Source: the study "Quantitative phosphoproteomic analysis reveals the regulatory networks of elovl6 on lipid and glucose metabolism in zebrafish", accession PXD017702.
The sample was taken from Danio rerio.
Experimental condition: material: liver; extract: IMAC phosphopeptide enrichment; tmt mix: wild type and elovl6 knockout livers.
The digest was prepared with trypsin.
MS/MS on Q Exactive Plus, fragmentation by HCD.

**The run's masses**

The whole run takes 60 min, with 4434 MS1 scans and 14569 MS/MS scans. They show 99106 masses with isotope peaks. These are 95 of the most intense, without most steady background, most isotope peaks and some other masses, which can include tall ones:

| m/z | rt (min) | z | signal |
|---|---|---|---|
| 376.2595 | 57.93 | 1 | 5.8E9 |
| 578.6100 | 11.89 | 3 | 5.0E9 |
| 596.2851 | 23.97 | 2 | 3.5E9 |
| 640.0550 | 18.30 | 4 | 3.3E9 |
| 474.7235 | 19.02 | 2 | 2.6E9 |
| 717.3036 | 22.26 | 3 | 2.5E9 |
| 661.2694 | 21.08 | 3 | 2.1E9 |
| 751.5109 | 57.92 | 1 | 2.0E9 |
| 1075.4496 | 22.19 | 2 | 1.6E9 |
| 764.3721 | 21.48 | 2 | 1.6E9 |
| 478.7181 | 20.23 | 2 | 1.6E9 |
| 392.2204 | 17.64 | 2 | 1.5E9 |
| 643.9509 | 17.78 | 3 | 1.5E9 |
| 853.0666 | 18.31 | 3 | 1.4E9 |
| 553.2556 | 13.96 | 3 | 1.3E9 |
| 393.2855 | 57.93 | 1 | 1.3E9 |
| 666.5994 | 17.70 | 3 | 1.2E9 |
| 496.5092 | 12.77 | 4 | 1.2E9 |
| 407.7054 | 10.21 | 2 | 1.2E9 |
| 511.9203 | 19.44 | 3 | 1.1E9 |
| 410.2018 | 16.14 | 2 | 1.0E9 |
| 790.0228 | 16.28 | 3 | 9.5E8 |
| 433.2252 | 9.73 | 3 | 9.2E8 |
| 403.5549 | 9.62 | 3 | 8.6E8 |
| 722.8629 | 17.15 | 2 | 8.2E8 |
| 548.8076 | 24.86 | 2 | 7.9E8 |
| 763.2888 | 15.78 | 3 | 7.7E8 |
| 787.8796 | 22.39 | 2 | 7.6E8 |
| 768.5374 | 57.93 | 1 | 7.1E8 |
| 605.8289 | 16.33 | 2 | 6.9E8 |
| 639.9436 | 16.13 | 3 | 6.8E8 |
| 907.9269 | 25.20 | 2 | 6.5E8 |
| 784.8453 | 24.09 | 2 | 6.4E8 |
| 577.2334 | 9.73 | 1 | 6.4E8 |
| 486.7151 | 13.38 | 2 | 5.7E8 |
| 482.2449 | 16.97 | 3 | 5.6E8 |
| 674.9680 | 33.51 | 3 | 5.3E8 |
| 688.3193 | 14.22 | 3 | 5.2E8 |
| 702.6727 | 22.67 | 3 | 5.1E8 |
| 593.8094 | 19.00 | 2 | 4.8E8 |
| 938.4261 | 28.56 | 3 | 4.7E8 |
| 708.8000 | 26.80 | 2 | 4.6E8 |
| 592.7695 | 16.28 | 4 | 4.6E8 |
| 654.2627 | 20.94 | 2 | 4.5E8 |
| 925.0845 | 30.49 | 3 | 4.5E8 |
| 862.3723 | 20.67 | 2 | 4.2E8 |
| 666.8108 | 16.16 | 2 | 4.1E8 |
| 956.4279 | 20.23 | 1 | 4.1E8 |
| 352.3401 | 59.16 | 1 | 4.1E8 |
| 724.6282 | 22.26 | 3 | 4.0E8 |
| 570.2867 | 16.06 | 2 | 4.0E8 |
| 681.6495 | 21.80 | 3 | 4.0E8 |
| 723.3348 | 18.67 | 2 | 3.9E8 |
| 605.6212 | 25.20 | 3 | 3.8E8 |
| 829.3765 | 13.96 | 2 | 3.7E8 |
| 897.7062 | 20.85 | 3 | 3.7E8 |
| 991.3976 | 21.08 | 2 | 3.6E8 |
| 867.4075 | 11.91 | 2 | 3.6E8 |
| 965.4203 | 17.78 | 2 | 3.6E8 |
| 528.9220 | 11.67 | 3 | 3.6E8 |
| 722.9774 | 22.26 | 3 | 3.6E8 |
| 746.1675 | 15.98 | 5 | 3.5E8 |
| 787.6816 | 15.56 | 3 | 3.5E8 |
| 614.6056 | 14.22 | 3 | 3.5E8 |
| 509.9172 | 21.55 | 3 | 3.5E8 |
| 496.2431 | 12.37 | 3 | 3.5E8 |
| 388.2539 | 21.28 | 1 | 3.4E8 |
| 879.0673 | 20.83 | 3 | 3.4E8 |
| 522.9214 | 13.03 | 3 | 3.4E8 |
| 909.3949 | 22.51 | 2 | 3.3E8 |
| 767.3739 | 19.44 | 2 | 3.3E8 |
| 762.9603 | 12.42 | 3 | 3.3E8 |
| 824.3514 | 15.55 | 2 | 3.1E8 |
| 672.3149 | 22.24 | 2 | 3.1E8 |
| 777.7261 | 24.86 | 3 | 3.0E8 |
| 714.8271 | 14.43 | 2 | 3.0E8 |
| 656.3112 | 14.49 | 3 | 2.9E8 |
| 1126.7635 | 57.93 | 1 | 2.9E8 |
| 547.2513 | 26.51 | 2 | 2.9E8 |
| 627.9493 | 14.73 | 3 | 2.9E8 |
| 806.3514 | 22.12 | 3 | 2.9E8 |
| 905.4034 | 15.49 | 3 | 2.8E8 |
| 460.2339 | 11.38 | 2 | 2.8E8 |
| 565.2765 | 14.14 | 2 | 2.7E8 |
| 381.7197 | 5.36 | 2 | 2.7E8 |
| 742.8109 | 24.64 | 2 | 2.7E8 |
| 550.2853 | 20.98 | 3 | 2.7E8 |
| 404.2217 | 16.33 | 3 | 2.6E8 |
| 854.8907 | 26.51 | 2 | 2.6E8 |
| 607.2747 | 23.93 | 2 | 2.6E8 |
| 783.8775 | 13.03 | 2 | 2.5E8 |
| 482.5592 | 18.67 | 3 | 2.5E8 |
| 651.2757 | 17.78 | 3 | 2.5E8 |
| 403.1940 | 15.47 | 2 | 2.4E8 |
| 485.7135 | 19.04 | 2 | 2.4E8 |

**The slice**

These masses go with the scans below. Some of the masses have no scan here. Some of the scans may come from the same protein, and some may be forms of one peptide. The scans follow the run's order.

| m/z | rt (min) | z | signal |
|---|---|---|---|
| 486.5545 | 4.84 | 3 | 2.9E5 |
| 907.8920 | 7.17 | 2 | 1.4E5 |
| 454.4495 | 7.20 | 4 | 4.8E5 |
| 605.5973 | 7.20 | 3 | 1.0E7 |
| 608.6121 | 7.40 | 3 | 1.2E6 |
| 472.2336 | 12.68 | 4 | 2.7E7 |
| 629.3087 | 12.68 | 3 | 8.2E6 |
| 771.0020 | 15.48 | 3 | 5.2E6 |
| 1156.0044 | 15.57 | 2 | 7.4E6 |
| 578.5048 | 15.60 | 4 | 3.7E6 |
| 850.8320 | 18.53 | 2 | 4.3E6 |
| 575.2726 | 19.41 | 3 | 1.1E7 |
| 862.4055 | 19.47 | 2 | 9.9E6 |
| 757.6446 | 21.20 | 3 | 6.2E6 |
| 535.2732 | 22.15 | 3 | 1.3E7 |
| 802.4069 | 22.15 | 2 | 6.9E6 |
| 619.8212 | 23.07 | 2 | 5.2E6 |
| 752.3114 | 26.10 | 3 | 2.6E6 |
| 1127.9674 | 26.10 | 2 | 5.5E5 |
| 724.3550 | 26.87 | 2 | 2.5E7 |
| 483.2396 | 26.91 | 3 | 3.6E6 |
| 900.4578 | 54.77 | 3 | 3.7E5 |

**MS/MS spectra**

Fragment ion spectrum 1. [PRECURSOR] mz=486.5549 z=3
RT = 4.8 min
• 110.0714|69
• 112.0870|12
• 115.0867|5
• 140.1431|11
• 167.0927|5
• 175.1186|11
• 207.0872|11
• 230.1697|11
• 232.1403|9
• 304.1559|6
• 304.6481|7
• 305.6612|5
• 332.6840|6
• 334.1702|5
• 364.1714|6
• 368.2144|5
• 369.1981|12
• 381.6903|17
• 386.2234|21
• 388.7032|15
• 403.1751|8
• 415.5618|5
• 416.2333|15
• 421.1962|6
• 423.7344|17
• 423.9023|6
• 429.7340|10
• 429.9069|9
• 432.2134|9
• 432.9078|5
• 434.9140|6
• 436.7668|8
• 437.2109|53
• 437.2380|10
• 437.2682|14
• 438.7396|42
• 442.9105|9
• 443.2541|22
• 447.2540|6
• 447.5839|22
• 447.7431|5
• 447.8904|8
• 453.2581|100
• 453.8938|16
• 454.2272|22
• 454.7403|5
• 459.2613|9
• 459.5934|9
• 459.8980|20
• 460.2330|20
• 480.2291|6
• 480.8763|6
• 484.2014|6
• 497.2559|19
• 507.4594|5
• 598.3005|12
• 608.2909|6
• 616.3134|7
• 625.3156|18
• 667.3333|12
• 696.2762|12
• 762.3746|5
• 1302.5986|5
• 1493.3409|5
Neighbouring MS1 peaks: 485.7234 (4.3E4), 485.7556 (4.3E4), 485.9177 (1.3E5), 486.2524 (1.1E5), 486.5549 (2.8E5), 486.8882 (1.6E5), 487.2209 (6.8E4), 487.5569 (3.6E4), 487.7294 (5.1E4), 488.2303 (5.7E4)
Best match: [TMT6plex]-SS[Phospho]PDHQQHGR
Estimated confidence: weak
Could also be: [TMT6plex]-S[Phospho]SPDHQQHGR (weak)
The peaks do not settle the modification site.
Fragment matches, taking the likeliest candidate:
175.1186	y1
232.1403	y2
369.1981	y3
497.2559	y4
625.3156	y5
762.3746	y6
381.6903	y6(2+)
484.2014	b2
696.2762	b4
480.2291	y4-17
608.2909	y5-17
304.6481	y5-17(2+)
386.2234	b2-98
598.3005	b4-98
432.2134	b6-98(2+)
453.8938	p-98(3+)
480.8763	p-17(3+)
110.0714	imm(H)
112.0870	imm(R-17)
230.1697	intact tag
454.2272	p-98(3+) M+1

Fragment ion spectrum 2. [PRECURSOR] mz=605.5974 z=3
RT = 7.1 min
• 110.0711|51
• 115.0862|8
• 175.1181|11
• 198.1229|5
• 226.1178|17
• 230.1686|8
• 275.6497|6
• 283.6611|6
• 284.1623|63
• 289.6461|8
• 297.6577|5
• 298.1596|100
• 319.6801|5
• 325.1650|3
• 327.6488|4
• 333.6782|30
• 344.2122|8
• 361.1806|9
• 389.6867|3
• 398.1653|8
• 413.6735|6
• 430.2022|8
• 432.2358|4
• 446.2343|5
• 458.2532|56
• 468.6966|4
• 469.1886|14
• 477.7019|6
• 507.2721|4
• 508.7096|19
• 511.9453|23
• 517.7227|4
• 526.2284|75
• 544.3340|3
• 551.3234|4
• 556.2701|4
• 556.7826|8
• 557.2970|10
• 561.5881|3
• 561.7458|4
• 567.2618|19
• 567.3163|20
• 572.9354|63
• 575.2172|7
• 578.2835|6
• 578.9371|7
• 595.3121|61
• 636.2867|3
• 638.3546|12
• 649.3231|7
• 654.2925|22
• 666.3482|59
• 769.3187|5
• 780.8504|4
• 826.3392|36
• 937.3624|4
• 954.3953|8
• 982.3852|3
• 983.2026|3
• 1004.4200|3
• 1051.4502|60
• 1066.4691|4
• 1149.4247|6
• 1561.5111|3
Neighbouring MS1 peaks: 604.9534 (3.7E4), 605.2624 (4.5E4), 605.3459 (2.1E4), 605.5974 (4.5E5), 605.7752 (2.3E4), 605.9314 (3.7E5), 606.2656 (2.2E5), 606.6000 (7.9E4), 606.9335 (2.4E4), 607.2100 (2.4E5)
Best match: [TMT6plex]-NNHAPQGDSHS[Phospho]GER
Estimated confidence: very strong
Fragment matches:
175.1181	y1
361.1806	y3
1149.4247	y10
575.2172	y10(2+)
344.2122	b1
458.2532	b2
595.3121	b3
298.1596	b3(2+)
666.3482	b4
333.6782	b4(2+)
446.2343	b6(2+)
430.2022	y4-98
567.2618	y5-98
654.2925	y6-98
327.6488	y6-98(2+)
769.3187	y7-98
826.3392	y8-98
413.6735	y8-98(2+)
954.3953	y9-98
477.7019	y9-98(2+)
1051.4502	y10-98
526.2284	y10-98(2+)
561.7458	y11-98(2+)
578.2835	b3-17
289.6461	b3-17(2+)
649.3231	b4-17
325.1650	b4-17(2+)
567.3163	a3
638.3546	a4
572.9354	p-98(3+)
198.1229	PQ-28 internal
226.1178	PQ internal
398.1653	PQGD internal
110.0711	imm(H)
230.1686	intact tag

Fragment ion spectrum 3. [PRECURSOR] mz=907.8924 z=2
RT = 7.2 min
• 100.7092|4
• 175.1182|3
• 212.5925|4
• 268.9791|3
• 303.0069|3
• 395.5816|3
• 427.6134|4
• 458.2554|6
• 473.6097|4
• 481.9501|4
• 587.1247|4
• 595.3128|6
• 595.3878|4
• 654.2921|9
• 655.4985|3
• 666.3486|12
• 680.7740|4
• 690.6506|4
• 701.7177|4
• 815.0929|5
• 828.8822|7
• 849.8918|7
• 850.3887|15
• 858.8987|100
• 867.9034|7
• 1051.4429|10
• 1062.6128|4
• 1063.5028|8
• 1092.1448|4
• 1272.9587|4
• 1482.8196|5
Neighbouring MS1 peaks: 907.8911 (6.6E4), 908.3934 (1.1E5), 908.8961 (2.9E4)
Best match: [TMT6plex]-NNHAPQGDSHS[Phospho]GER
Estimated confidence: weak
Could also be: [TMT6plex]-NNHAPQGDS[Phospho]HSGER (weak)
The peaks do not settle the modification site.
Fragment matches, taking the likeliest candidate:
175.1182	y1
458.2554	b2
595.3128	b3
666.3486	b4
1063.5028	b8
654.2921	y6-98
1051.4429	y10-98
858.8987	p-98(2+)

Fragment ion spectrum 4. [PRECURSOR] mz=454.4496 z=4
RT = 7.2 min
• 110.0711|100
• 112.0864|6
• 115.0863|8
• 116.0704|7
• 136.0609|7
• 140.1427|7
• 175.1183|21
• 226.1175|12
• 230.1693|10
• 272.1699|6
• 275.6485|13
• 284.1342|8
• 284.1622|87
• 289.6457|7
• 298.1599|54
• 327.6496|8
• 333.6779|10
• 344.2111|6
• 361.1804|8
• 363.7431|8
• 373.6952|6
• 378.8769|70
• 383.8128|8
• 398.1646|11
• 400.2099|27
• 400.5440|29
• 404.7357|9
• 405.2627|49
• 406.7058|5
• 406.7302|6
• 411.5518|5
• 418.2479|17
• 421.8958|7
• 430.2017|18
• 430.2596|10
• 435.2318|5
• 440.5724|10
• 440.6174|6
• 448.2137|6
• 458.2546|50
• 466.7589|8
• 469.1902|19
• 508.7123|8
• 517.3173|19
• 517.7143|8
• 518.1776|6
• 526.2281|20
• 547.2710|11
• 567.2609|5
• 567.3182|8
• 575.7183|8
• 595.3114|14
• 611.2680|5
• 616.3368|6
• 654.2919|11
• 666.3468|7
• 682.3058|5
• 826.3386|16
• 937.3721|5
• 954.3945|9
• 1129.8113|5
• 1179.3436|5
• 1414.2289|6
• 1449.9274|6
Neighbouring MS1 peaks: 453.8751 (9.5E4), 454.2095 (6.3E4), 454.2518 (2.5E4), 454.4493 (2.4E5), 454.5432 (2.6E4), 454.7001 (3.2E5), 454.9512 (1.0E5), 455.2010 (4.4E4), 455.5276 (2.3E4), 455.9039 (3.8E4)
The same neutral mass as scan 2, in a different charge state and at about the same time. The peaks in common include that scan's b1, b2, b3, b3(2+), b4, b4(2+), y1 and y3.
Best match: [TMT6plex]-NNHAPQGDSHS[Phospho]GER
Estimated confidence: strong
Could also be: [TMT6plex]-NNHAPQGDS[Phospho]HSGER (very weak)
The peaks do not settle the modification site.
Fragment matches, taking the likeliest candidate:
175.1183	y1
361.1804	y3
383.8128	y10(3+)
344.2111	b1
458.2546	b2
595.3114	b3
298.1599	b3(2+)
666.3468	b4
333.6779	b4(2+)
430.2017	y4-98
567.2609	y5-98
284.1342	y5-98(2+)
654.2919	y6-98
327.6496	y6-98(2+)
826.3386	y8-98
954.3945	y9-98
518.1776	y9-17(2+)
526.2281	y10-98(2+)
289.6457	b3-17(2+)
373.6952	b5-17(2+)
430.2596	a2
567.3182	a3
226.1175	PQ internal
398.1646	PQGD internal
110.0711	imm(H)
112.0864	imm(R-17)
230.1693	intact tag

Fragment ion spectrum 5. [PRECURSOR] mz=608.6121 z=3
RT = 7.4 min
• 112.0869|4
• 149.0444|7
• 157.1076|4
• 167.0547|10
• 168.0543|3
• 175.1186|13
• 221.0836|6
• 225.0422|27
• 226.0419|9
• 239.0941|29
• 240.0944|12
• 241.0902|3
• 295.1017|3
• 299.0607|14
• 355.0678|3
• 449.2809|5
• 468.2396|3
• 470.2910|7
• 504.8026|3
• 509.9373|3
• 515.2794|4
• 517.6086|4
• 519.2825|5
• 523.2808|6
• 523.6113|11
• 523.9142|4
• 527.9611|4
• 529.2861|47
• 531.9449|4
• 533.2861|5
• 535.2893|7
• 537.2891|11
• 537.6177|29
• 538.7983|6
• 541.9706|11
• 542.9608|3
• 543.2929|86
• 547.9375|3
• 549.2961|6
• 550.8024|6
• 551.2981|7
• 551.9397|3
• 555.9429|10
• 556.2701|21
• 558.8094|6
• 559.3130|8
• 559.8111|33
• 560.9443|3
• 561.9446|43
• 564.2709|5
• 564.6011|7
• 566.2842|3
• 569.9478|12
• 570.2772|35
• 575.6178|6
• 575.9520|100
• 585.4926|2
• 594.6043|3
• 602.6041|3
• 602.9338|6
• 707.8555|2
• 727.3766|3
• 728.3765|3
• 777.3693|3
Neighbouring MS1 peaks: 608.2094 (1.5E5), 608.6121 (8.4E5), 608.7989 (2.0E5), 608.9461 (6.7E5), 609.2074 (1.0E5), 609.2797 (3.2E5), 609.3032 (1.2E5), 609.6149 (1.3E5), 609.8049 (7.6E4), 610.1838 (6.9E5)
Best match: not identified

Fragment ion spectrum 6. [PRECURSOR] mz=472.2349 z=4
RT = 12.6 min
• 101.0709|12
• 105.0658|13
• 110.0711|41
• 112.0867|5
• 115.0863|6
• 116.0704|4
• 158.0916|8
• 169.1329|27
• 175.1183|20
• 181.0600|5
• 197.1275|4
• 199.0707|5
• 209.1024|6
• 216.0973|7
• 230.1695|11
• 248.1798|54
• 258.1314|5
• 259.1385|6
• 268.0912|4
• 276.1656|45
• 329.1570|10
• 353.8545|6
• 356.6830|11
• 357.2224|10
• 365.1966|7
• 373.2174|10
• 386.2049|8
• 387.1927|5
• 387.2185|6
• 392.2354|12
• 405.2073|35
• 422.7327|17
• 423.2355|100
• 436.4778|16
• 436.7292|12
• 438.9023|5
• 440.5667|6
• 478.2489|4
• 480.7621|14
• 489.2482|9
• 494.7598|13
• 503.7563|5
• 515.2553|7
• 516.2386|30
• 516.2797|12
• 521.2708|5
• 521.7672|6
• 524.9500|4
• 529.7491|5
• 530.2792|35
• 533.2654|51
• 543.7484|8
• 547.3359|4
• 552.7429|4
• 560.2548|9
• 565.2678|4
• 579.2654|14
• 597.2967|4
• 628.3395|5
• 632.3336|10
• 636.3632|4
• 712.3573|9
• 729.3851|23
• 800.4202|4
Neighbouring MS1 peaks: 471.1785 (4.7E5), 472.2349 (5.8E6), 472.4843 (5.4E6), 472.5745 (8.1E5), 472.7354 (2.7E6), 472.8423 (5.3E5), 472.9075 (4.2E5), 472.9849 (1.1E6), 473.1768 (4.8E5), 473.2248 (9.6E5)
Best match: [TMT6plex]-S[Phospho]QSLSHHAPVQETR
Estimated confidence: weak
Could also be: [TMT6plex]-SQS[Phospho]LSHHAPVQETR (very weak); [TMT6plex]-SQSLS[Phospho]HHAPVQETR (very weak)
The peaks do not settle the modification site.
Fragment matches, taking the likeliest candidate:
175.1183	y1
276.1656	y2
405.2073	y3
533.2654	y4
632.3336	y5
729.3851	y6
365.1966	y6(2+)
800.4202	y7
543.7484	b7(2+)
579.2654	b8(2+)
158.0916	y1-17
259.1385	y2-17
387.1927	y3-18
515.2553	y4-18
516.2386	y4-17
258.1314	y4-18(2+)
712.3573	y6-17
356.6830	y6-17(2+)
494.7598	b7-98(2+)
530.2792	b8-98(2+)
628.3395	b10-98(2+)
169.1329	PV-28 internal
197.1275	PV internal
209.1024	HA internal
216.0973	QS internal
101.0709	imm(Q)
110.0711	imm(H)
112.0867	imm(R-17)
230.1695	intact tag

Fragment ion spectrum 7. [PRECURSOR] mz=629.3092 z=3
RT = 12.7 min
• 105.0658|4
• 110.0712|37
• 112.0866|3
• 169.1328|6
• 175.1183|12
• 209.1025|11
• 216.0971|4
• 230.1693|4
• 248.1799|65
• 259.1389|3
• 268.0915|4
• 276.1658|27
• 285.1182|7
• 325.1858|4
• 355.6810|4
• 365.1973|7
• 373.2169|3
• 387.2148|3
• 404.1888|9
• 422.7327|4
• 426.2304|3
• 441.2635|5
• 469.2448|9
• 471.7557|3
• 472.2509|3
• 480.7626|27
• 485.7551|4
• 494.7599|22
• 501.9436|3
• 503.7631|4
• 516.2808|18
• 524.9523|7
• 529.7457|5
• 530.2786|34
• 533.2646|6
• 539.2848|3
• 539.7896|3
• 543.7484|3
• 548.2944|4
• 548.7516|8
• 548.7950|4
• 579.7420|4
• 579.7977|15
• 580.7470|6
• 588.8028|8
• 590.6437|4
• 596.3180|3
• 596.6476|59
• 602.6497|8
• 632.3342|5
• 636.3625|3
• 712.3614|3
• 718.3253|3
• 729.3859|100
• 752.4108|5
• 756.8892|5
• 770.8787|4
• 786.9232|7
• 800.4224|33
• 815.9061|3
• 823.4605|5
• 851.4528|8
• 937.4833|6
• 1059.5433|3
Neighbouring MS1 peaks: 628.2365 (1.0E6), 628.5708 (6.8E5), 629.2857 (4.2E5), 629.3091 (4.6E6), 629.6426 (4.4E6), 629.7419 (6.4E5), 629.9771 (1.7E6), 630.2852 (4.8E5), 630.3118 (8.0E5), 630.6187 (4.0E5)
Best match: [TMT6plex]-S[Phospho]QSLSHHAPVQETR
Estimated confidence: weak
Could also be: [TMT6plex]-SQSLS[Phospho]HHAPVQETR (weak); [TMT6plex]-SQS[Phospho]LSHHAPVQETR (very weak)
The peaks do not settle the modification site.
Fragment matches, taking the likeliest candidate:
175.1183	y1
276.1658	y2
533.2646	y4
632.3342	y5
729.3859	y6
365.1973	y6(2+)
800.4224	y7
937.4833	y8
469.2448	y8(2+)
543.7484	b7(2+)
259.1389	y2-17
712.3614	y6-17
851.4528	b6-98
426.2304	b6-98(2+)
494.7599	b7-98(2+)
1059.5433	b8-98
530.2786	b8-98(2+)
756.8892	b12-98(2+)
596.6476	p-98(3+)
209.1025	HA internal
216.0971	QS internal
325.1858	PVQ internal
110.0712	imm(H)
112.0866	imm(R-17)
230.1693	intact tag

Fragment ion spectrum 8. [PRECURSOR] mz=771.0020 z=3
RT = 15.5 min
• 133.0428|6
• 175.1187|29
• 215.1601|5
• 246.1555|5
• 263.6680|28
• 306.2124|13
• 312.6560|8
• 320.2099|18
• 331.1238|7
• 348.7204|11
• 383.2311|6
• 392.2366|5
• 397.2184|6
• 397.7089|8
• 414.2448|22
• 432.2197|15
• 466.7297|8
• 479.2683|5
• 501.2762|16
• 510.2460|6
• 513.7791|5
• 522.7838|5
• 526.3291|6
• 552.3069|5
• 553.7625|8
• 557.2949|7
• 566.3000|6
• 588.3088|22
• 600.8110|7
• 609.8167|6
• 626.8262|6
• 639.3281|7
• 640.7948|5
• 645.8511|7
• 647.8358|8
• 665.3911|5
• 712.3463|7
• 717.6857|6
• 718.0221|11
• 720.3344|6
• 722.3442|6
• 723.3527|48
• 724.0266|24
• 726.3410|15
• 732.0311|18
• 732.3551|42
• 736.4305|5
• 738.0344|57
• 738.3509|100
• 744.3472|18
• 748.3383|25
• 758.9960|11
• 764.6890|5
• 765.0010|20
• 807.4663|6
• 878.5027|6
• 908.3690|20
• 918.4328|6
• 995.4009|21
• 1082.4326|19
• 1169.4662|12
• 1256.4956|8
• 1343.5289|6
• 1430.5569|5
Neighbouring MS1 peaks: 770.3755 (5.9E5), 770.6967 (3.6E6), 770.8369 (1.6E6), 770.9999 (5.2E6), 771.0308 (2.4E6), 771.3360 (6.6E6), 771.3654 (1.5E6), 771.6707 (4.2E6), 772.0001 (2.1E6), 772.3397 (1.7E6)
Best match: [TMT6plex]-RAS[Phospho]IGSSSSSSSC[Carbamidomethyl]C[Carbamidomethyl]SSPAAR
Estimated confidence: very strong
Fragment matches:
175.1187	y1
246.1555	y2
414.2448	y4
501.2762	y5
588.3088	y6
748.3383	y7
908.3690	y8
995.4009	y9
1082.4326	y10
1169.4662	y11
1256.4956	y12
1343.5289	y13
1430.5569	y14
312.6560	b3(2+)
397.7089	b5(2+)
397.2184	y4-17
526.3291	b3-98
263.6680	b3-98(2+)
320.2099	b4-98(2+)
348.7204	b5-98(2+)
392.2366	b6-98(2+)
432.2197	b6-18(2+)
479.2683	b8-98(2+)
522.7838	b9-98(2+)
566.3000	b10-98(2+)
609.8167	b11-98(2+)
738.3509	p-98(3+)
765.0010	p-18(3+)
133.0428	imm(C(cam))

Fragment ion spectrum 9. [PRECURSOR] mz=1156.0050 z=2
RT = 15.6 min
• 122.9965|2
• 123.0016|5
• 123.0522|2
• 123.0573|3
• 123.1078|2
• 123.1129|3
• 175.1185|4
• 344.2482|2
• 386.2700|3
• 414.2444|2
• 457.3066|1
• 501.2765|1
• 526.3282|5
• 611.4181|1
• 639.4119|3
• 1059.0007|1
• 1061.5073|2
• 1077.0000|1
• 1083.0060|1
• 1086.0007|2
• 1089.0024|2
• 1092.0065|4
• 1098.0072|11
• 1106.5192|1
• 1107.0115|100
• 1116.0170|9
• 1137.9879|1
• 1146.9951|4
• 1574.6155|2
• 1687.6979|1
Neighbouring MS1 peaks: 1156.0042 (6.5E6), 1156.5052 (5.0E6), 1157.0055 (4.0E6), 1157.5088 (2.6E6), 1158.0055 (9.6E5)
Same neutral mass as scan 8, in a different charge state and at about the same time. The peaks in common include that scan's y1, y4 and y5.
Best match: [TMT6plex]-RAS[Phospho]IGSSSSSSSC[Carbamidomethyl]C[Carbamidomethyl]SSPAAR
Estimated confidence: strong
Fragment matches:
175.1185	y1
414.2444	y4
501.2765	y5
1574.6155	y16
1687.6979	y17
386.2700	b1
457.3066	b2
526.3282	b3-98
639.4119	b4-98
1107.0115	p-98(2+)
1146.9951	p-18(2+)

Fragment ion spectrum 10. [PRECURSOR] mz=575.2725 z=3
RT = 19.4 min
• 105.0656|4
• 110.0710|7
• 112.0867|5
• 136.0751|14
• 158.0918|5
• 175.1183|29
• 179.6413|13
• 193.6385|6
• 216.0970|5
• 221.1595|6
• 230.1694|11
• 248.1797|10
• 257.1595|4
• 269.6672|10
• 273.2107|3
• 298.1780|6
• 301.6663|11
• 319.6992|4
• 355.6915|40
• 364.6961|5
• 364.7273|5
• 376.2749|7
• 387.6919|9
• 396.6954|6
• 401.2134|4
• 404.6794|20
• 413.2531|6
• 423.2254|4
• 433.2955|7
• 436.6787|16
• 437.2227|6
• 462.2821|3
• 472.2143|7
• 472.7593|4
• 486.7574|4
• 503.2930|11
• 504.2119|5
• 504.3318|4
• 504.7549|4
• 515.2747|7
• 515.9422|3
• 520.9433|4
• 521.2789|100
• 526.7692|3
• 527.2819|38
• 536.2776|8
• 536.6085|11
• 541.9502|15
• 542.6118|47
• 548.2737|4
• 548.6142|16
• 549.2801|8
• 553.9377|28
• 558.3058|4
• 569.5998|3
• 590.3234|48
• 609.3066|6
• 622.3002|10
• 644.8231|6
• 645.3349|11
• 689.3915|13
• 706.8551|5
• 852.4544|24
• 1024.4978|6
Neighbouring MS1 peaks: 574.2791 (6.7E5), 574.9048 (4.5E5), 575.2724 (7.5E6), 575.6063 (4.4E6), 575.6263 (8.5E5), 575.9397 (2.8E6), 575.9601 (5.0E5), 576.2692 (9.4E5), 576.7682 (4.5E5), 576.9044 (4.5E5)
Best match: [TMT6plex]-RM[Oxidation]S[Phospho]GDYVSSAAVR
Estimated confidence: very strong
Fragment matches:
175.1183	y1
503.2930	y5
590.3234	y6
689.3915	y7
852.4544	y8
1024.4978	y10
193.6385	b1(2+)
436.6787	b5(2+)
158.0918	y1-17
257.1595	y2-17
301.6663	b3-98(2+)
387.6919	b5-98(2+)
542.6118	p-98(3+)
553.9377	p-64(3+)
569.5998	p-17(3+)
112.0867	imm(R-17)
136.0751	imm(Y)
230.1694	intact tag

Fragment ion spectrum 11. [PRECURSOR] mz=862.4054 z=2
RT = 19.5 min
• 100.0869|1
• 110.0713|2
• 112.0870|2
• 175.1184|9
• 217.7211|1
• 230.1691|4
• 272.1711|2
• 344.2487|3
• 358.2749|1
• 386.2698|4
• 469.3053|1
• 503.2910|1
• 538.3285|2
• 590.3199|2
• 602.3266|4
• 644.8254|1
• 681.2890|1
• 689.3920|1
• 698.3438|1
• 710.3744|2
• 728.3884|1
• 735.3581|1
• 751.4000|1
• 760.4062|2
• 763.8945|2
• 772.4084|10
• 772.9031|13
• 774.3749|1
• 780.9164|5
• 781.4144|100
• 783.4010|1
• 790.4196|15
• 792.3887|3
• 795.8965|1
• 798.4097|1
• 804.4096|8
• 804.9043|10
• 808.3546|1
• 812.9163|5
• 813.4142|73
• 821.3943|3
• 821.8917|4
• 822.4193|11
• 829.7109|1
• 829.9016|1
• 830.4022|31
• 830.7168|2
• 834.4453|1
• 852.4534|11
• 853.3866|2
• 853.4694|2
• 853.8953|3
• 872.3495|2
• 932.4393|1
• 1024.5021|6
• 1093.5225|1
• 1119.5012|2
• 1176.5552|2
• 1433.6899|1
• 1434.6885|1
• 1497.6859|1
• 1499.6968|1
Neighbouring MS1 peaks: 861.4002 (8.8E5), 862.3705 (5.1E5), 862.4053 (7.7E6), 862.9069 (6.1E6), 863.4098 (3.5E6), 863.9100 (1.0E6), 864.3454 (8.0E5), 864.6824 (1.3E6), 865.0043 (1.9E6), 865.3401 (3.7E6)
Same neutral mass as scan 10, at another charge and at about the same time. Shared peaks include scan 10's y1, y5, y6, y7, y8 and y10.
Best match: [TMT6plex]-RM[Oxidation]S[Phospho]GDYVSSAAVR
Estimated confidence: very strong
Fragment matches:
175.1184	y1
503.2910	y5
590.3199	y6
689.3920	y7
852.4534	y8
1024.5021	y10
386.2698	b1
872.3495	b5
834.4453	y8-18
1093.5225	y11-98
469.3053	b2-64
602.3266	b3-98
774.3749	b5-98
808.3546	b5-64
681.2890	b10-18(2+)
358.2749	a1
813.4142	p-98(2+)
830.4022	p-64(2+)
853.8953	p-17(2+)
112.0870	imm(R-17)
230.1691	intact tag

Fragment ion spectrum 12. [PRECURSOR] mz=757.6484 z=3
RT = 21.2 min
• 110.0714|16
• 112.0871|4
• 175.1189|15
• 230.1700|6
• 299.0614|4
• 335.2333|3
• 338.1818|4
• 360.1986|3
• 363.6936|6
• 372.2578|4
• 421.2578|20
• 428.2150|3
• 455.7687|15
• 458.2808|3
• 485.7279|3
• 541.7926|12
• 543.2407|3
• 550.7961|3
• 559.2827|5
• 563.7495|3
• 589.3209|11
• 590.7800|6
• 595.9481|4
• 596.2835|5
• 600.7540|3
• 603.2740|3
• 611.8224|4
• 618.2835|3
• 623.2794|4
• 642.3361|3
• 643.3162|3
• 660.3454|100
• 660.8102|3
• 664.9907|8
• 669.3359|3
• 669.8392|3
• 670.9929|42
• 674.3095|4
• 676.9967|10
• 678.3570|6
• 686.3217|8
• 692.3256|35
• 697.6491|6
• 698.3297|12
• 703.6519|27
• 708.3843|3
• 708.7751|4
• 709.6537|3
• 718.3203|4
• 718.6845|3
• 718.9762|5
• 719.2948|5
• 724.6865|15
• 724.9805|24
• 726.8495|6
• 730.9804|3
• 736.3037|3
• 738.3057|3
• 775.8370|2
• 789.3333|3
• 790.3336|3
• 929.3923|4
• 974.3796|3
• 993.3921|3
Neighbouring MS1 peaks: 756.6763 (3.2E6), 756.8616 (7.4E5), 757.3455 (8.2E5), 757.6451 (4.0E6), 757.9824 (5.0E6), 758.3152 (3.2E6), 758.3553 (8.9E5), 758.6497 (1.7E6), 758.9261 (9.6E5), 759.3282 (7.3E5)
Best match: [TMT6plex]-ALVRGDS[Phospho]GDGT[Phospho]DDEM[Oxidation]TAR
Estimated confidence: strong
Fragment matches:
175.1189	y1
623.2794	y5
738.3057	y6
335.2333	b4(2+)
421.2578	b6(2+)
590.7800	b9(2+)
559.2827	y5-64
674.3095	y6-64
789.3333	y7-64
993.3921	y9-98
455.7687	b7-98(2+)
541.7926	b9-98(2+)
660.8102	b11-98(2+)
718.3203	b12-98(2+)
775.8370	b13-98(2+)
724.9805	p-98(3+)
112.0871	imm(R-17)
230.1700	intact tag

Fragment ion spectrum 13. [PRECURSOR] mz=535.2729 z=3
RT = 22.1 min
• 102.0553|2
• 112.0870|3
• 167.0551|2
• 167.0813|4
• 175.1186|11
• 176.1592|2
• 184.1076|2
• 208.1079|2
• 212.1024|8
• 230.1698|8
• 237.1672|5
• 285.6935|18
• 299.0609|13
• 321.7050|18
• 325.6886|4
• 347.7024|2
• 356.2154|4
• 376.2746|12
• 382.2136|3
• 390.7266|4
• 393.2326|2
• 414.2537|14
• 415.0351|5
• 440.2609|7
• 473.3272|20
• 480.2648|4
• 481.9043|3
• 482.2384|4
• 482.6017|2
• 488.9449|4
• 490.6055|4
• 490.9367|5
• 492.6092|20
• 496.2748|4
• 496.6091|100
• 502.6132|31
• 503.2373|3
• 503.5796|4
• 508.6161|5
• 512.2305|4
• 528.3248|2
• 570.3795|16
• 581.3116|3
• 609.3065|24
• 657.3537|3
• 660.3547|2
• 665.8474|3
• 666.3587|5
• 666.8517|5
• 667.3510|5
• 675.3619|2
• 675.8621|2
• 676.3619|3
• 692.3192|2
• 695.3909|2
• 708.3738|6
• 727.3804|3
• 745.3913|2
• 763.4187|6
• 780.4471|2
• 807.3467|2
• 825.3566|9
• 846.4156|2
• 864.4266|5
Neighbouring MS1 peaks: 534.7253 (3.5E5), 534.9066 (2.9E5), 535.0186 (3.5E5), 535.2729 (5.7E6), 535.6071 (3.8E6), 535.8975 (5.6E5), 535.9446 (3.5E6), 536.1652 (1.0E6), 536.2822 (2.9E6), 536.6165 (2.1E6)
Best match: [TMT6plex]-YSEVSS[Phospho]PTLRR
Estimated confidence: very strong
Fragment matches:
175.1186	y1
321.7050	y5(2+)
393.2326	b1
480.2648	b2
609.3065	b3
708.3738	b4
528.3248	y4-17
356.2154	y6-98(2+)
864.4266	b6-98
666.3587	b10-98(2+)
581.3116	a3
502.6132	p-98(3+)
102.0553	imm(E)
112.0870	imm(R-17)
230.1698	intact tag

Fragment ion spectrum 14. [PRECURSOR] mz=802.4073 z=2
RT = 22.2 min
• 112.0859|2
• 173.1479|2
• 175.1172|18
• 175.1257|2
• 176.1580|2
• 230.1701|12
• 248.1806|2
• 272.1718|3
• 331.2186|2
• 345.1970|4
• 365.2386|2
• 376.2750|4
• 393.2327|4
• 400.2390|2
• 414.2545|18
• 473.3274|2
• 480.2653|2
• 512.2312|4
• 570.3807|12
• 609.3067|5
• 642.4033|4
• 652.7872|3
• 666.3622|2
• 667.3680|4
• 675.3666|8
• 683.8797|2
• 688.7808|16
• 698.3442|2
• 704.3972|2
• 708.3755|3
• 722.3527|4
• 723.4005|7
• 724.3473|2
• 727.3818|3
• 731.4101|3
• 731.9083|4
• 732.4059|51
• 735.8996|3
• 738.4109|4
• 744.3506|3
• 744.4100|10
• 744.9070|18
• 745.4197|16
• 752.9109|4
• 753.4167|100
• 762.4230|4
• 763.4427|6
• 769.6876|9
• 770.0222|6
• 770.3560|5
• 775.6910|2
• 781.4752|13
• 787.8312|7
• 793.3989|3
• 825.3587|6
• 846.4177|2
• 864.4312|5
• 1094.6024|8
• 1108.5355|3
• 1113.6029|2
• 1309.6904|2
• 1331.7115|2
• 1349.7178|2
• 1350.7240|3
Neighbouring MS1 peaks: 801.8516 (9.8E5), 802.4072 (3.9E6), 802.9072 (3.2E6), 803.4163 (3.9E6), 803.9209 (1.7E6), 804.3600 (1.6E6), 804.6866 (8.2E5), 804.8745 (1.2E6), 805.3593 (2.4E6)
Same neutral mass as scan 13, in a different charge state and at about the same time. Recurring here: that scan's b1, b2, b3, b4 and y1.
Best match: [TMT6plex]-YSEVSS[Phospho]PTLRR
Estimated confidence: moderate
Could also be: [TMT6plex]-YSEVS[Phospho]SPTLRR (very weak)
The peaks do not settle the modification site.
Fragment matches, taking the likeliest candidate:
175.1172	y1
331.2186	y2
642.4033	y5
393.2327	b1
480.2653	b2
609.3067	b3
708.3755	b4
1113.6029	y10-98
864.4312	b6-98
1331.7115	b10-98
666.3622	b10-98(2+)
365.2386	a1
753.4167	p-98(2+)
793.3989	p-18(2+)
112.0859	imm(R-17)
230.1701	intact tag

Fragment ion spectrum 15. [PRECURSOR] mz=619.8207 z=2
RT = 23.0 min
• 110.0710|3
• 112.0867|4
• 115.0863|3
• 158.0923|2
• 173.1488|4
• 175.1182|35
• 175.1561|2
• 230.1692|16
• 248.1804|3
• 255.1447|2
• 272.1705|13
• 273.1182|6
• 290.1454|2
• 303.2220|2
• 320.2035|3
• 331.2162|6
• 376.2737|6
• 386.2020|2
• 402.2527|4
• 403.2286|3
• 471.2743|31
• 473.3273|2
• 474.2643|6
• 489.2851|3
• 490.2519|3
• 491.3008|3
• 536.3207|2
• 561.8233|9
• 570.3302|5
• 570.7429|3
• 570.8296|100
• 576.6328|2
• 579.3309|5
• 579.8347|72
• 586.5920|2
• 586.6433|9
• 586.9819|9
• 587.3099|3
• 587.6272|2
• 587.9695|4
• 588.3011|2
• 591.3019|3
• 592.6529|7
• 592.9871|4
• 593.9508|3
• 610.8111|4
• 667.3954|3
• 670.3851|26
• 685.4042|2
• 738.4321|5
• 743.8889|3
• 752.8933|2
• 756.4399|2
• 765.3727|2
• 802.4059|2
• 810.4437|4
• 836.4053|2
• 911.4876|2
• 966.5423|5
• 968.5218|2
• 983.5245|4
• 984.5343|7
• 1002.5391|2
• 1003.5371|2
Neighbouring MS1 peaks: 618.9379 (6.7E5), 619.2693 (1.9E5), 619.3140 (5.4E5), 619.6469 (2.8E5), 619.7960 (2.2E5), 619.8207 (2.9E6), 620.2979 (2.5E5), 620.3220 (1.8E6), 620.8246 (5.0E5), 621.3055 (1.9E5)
Best match: [TMT6plex]-TAS[Phospho]PVAIDR
Estimated confidence: very strong
Fragment matches:
175.1182	y1
290.1454	y2
403.2286	y3
474.2643	y4
670.3851	y6
331.2162	b1
402.2527	b2
765.3727	b5
836.4053	b6
158.0923	y1-17
273.1182	y2-17
386.2020	y3-17
810.4437	y8-98
471.2743	b3-98
667.3954	b5-98
738.4321	b6-98
966.5423	b8-98
303.2220	a1
570.8296	p-98(2+)
610.8111	p-18(2+)
112.0867	imm(R-17)
230.1692	intact tag

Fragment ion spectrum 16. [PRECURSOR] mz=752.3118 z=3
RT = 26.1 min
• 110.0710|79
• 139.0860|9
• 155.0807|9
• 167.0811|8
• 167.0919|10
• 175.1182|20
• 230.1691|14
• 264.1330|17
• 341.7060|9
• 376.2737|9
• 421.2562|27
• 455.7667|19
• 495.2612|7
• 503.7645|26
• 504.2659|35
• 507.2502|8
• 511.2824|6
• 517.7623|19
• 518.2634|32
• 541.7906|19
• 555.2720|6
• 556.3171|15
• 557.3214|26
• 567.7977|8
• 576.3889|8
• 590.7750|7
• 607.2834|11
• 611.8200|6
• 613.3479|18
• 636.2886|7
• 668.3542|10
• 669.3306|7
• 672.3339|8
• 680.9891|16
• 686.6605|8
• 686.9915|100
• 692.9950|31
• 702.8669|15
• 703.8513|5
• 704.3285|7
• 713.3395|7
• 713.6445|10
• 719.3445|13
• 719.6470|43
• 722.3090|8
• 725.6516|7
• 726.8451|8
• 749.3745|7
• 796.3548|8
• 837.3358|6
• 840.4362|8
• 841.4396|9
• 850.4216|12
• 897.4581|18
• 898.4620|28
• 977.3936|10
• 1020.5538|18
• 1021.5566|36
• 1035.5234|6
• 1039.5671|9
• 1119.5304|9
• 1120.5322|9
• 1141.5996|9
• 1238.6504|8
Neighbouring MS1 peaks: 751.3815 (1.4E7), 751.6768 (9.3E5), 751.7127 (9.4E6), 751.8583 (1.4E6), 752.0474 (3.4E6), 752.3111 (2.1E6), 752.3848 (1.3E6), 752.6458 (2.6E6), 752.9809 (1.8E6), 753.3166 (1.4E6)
Relative to scan 12, the neutral mass is about 16.01 Da lighter. The peaks in common include that scan's b6(2+), b9(2+) and y1. Moved by the same mass: scan 12's y5 to 607.2834, y6 to 722.3090.
Best match: [TMT6plex]-ALVRGDS[Phospho]GDGT[Phospho]DDEMTAR
Estimated confidence: strong
Fragment matches:
175.1182	y1
607.2834	y5
722.3090	y6
837.3358	y7
421.2562	b6(2+)
590.7750	b9(2+)
977.3936	y9-98
455.7667	b7-98(2+)
541.7906	b9-98(2+)
719.6470	p-98(3+)
230.1691	intact tag

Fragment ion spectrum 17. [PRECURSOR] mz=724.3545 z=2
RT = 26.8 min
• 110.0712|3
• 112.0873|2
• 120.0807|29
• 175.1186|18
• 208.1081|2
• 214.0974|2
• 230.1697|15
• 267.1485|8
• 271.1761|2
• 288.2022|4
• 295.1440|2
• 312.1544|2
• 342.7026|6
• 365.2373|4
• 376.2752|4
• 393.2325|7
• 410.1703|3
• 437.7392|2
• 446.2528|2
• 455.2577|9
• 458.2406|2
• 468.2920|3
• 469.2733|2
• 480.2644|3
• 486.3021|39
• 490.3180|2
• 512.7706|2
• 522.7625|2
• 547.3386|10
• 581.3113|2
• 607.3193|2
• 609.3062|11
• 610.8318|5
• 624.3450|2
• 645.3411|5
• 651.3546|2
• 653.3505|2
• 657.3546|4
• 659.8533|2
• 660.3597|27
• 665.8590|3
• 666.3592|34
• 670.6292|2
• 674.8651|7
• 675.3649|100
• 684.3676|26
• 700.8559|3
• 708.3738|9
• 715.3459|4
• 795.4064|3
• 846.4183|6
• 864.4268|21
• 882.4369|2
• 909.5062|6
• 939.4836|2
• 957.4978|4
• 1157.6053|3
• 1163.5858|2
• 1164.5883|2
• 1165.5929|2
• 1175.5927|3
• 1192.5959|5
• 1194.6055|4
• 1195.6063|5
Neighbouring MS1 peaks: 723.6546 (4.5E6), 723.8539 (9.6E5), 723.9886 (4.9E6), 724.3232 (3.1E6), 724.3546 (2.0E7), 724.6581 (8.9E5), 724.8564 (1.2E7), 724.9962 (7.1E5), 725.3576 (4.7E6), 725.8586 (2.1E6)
Against scan 13, this peptide measures about 156.10 Da lighter. Shared peaks include scan 13's b1, b2, b3, b4 and y1.
Best match: [TMT6plex]-YSEVSS[Phospho]PTLR
Estimated confidence: very strong
Fragment matches:
175.1186	y1
288.2022	y2
486.3021	y4
393.2325	b1
480.2644	b2
609.3062	b3
708.3738	b4
795.4064	b5
271.1761	y2-17
468.2920	y4-18
469.2733	y4-17
957.4978	y9-98
864.4268	b6-98
365.2373	a1
581.3113	a3
675.3649	p-98(2+)
715.3459	p-18(2+)
112.0873	imm(R-17)
230.1697	intact tag

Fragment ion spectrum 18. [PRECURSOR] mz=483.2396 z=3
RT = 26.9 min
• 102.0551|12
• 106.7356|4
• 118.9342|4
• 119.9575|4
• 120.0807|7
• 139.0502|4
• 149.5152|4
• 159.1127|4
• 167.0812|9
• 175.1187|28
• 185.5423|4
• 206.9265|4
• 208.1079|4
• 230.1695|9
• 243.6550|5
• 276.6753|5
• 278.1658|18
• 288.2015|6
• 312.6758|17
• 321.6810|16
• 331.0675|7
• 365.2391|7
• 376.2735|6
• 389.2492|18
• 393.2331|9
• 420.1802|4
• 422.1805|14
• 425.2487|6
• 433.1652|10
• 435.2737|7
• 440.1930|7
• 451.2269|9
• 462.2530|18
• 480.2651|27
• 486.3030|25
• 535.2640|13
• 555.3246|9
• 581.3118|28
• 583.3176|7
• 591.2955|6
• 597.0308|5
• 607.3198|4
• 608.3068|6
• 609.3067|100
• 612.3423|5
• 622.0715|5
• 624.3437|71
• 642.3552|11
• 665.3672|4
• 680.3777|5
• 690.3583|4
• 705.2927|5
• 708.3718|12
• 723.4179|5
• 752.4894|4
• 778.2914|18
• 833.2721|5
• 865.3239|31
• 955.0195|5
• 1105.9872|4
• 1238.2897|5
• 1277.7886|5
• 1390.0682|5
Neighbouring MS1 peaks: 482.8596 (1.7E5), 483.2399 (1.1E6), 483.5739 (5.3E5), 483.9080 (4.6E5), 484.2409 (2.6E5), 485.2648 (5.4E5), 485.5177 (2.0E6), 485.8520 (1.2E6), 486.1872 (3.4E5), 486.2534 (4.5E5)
Same neutral mass as scan 17, at another charge and at about the same time. The peaks in common include that scan's b1, b2, b3, b4, y1, y2 and y4.
Best match: [TMT6plex]-YSEVSS[Phospho]PTLR
Estimated confidence: very strong
Fragment matches:
175.1187	y1
288.2015	y2
389.2492	y3
486.3030	y4
243.6550	y4(2+)
393.2331	b1
480.2651	b2
609.3067	b3
708.3718	b4
555.3246	y5-98
278.1658	y5-98(2+)
642.3552	y6-98
321.6810	y6-98(2+)
462.2530	b2-18
591.2955	b3-18
690.3583	b4-18
365.2391	a1
581.3118	a3
680.3777	a4
102.0551	imm(E)
230.1695	intact tag

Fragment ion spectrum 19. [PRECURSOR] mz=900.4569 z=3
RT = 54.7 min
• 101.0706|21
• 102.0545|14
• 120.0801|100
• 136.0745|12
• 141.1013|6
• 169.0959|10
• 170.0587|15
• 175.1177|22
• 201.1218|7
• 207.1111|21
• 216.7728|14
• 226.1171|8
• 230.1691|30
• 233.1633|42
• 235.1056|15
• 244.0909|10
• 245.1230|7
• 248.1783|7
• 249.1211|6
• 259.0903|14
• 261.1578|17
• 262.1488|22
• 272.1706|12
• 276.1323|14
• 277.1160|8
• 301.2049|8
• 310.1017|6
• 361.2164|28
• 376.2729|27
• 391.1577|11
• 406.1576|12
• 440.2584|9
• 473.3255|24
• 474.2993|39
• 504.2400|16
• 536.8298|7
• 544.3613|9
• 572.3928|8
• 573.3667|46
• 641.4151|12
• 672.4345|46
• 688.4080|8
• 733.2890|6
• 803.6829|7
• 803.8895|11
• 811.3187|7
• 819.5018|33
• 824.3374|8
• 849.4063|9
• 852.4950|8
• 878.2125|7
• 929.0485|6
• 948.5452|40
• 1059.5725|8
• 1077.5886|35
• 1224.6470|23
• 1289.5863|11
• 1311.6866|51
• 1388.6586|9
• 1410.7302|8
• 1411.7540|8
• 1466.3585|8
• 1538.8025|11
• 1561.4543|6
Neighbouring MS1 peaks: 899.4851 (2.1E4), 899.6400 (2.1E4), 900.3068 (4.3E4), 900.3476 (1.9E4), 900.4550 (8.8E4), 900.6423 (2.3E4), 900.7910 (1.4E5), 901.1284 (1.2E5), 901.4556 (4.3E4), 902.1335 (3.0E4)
Best match: not identified

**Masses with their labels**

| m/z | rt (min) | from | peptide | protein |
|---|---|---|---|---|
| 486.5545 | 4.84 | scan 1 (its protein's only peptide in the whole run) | [TMT6plex]-SS[Phospho]PDHQQHGR (site uncertain) | Specifically androgen-regulated gene protein (A0A8M2B998) (rests on one peptide) |
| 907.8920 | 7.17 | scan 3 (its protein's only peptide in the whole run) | [TMT6plex]-NNHAPQGDSHS[Phospho]GER (site uncertain) | akt1s1 (rests on one peptide) |
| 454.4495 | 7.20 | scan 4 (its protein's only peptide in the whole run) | [TMT6plex]-NNHAPQGDSHS[Phospho]GER (site uncertain) | akt1s1 (rests on one peptide) |
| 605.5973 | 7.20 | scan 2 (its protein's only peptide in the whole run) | [TMT6plex]-NNHAPQGDSHS[Phospho]GER | akt1s1 (rests on one peptide) |
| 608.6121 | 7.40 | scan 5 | unlabelled | - |
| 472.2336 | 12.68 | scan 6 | [TMT6plex]-S[Phospho]QSLSHHAPVQETR (site uncertain) | cobll1b |
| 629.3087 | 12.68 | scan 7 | [TMT6plex]-S[Phospho]QSLSHHAPVQETR (site uncertain) | cobll1b |
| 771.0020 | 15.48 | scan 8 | [TMT6plex]-RAS[Phospho]IGSSSSSSSC[Carbamidomethyl]C[Carbamidomethyl]SSPAAR | cobll1b |
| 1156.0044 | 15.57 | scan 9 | [TMT6plex]-RAS[Phospho]IGSSSSSSSC[Carbamidomethyl]C[Carbamidomethyl]SSPAAR | cobll1b |
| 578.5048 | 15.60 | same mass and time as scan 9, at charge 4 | [TMT6plex]-RAS[Phospho]IGSSSSSSSC[Carbamidomethyl]C[Carbamidomethyl]SSPAAR | cobll1b |
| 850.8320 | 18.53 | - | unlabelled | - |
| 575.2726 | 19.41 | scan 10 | [TMT6plex]-RM[Oxidation]S[Phospho]GDYVSSAAVR | cobll1b |
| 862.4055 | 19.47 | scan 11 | [TMT6plex]-RM[Oxidation]S[Phospho]GDYVSSAAVR | cobll1b |
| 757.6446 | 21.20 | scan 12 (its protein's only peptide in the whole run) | [TMT6plex]-ALVRGDS[Phospho]GDGT[Phospho]DDEM[Oxidation]TAR | plce1 (rests on one peptide) |
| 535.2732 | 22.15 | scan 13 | [TMT6plex]-YSEVSS[Phospho]PTLRR | nav2a |
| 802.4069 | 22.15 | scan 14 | [TMT6plex]-YSEVSS[Phospho]PTLRR (site uncertain) | nav2a |
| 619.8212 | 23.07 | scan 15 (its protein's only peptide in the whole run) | [TMT6plex]-TAS[Phospho]PVAIDR | map7d1a (rests on one peptide) |
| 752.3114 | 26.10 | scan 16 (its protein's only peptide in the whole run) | [TMT6plex]-ALVRGDS[Phospho]GDGT[Phospho]DDEMTAR | plce1 (rests on one peptide) |
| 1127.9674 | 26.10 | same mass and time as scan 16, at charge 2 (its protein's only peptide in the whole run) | [TMT6plex]-ALVRGDS[Phospho]GDGT[Phospho]DDEMTAR | plce1 (rests on one peptide) |
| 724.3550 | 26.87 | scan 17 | [TMT6plex]-YSEVSS[Phospho]PTLR | nav2a |
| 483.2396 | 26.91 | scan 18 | [TMT6plex]-YSEVSS[Phospho]PTLR | nav2a |
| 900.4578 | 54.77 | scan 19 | unlabelled | - |

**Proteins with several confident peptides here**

- Scans 6, 7, 8, 9, 10 and 11: 3 peptides of Cordon-bleu protein-like 1b (cobll1b, A0A8M6Z2T6). These scans cover residues 864-896 and 1006-1019 of its 1089 residues.
- Scans 13, 14, 17 and 18: 2 peptides of Neuron navigator 2 isoform X1 (nav2a, A0A8M9QCH2). These scans cover residues 1262-1272 of its 2372 residues.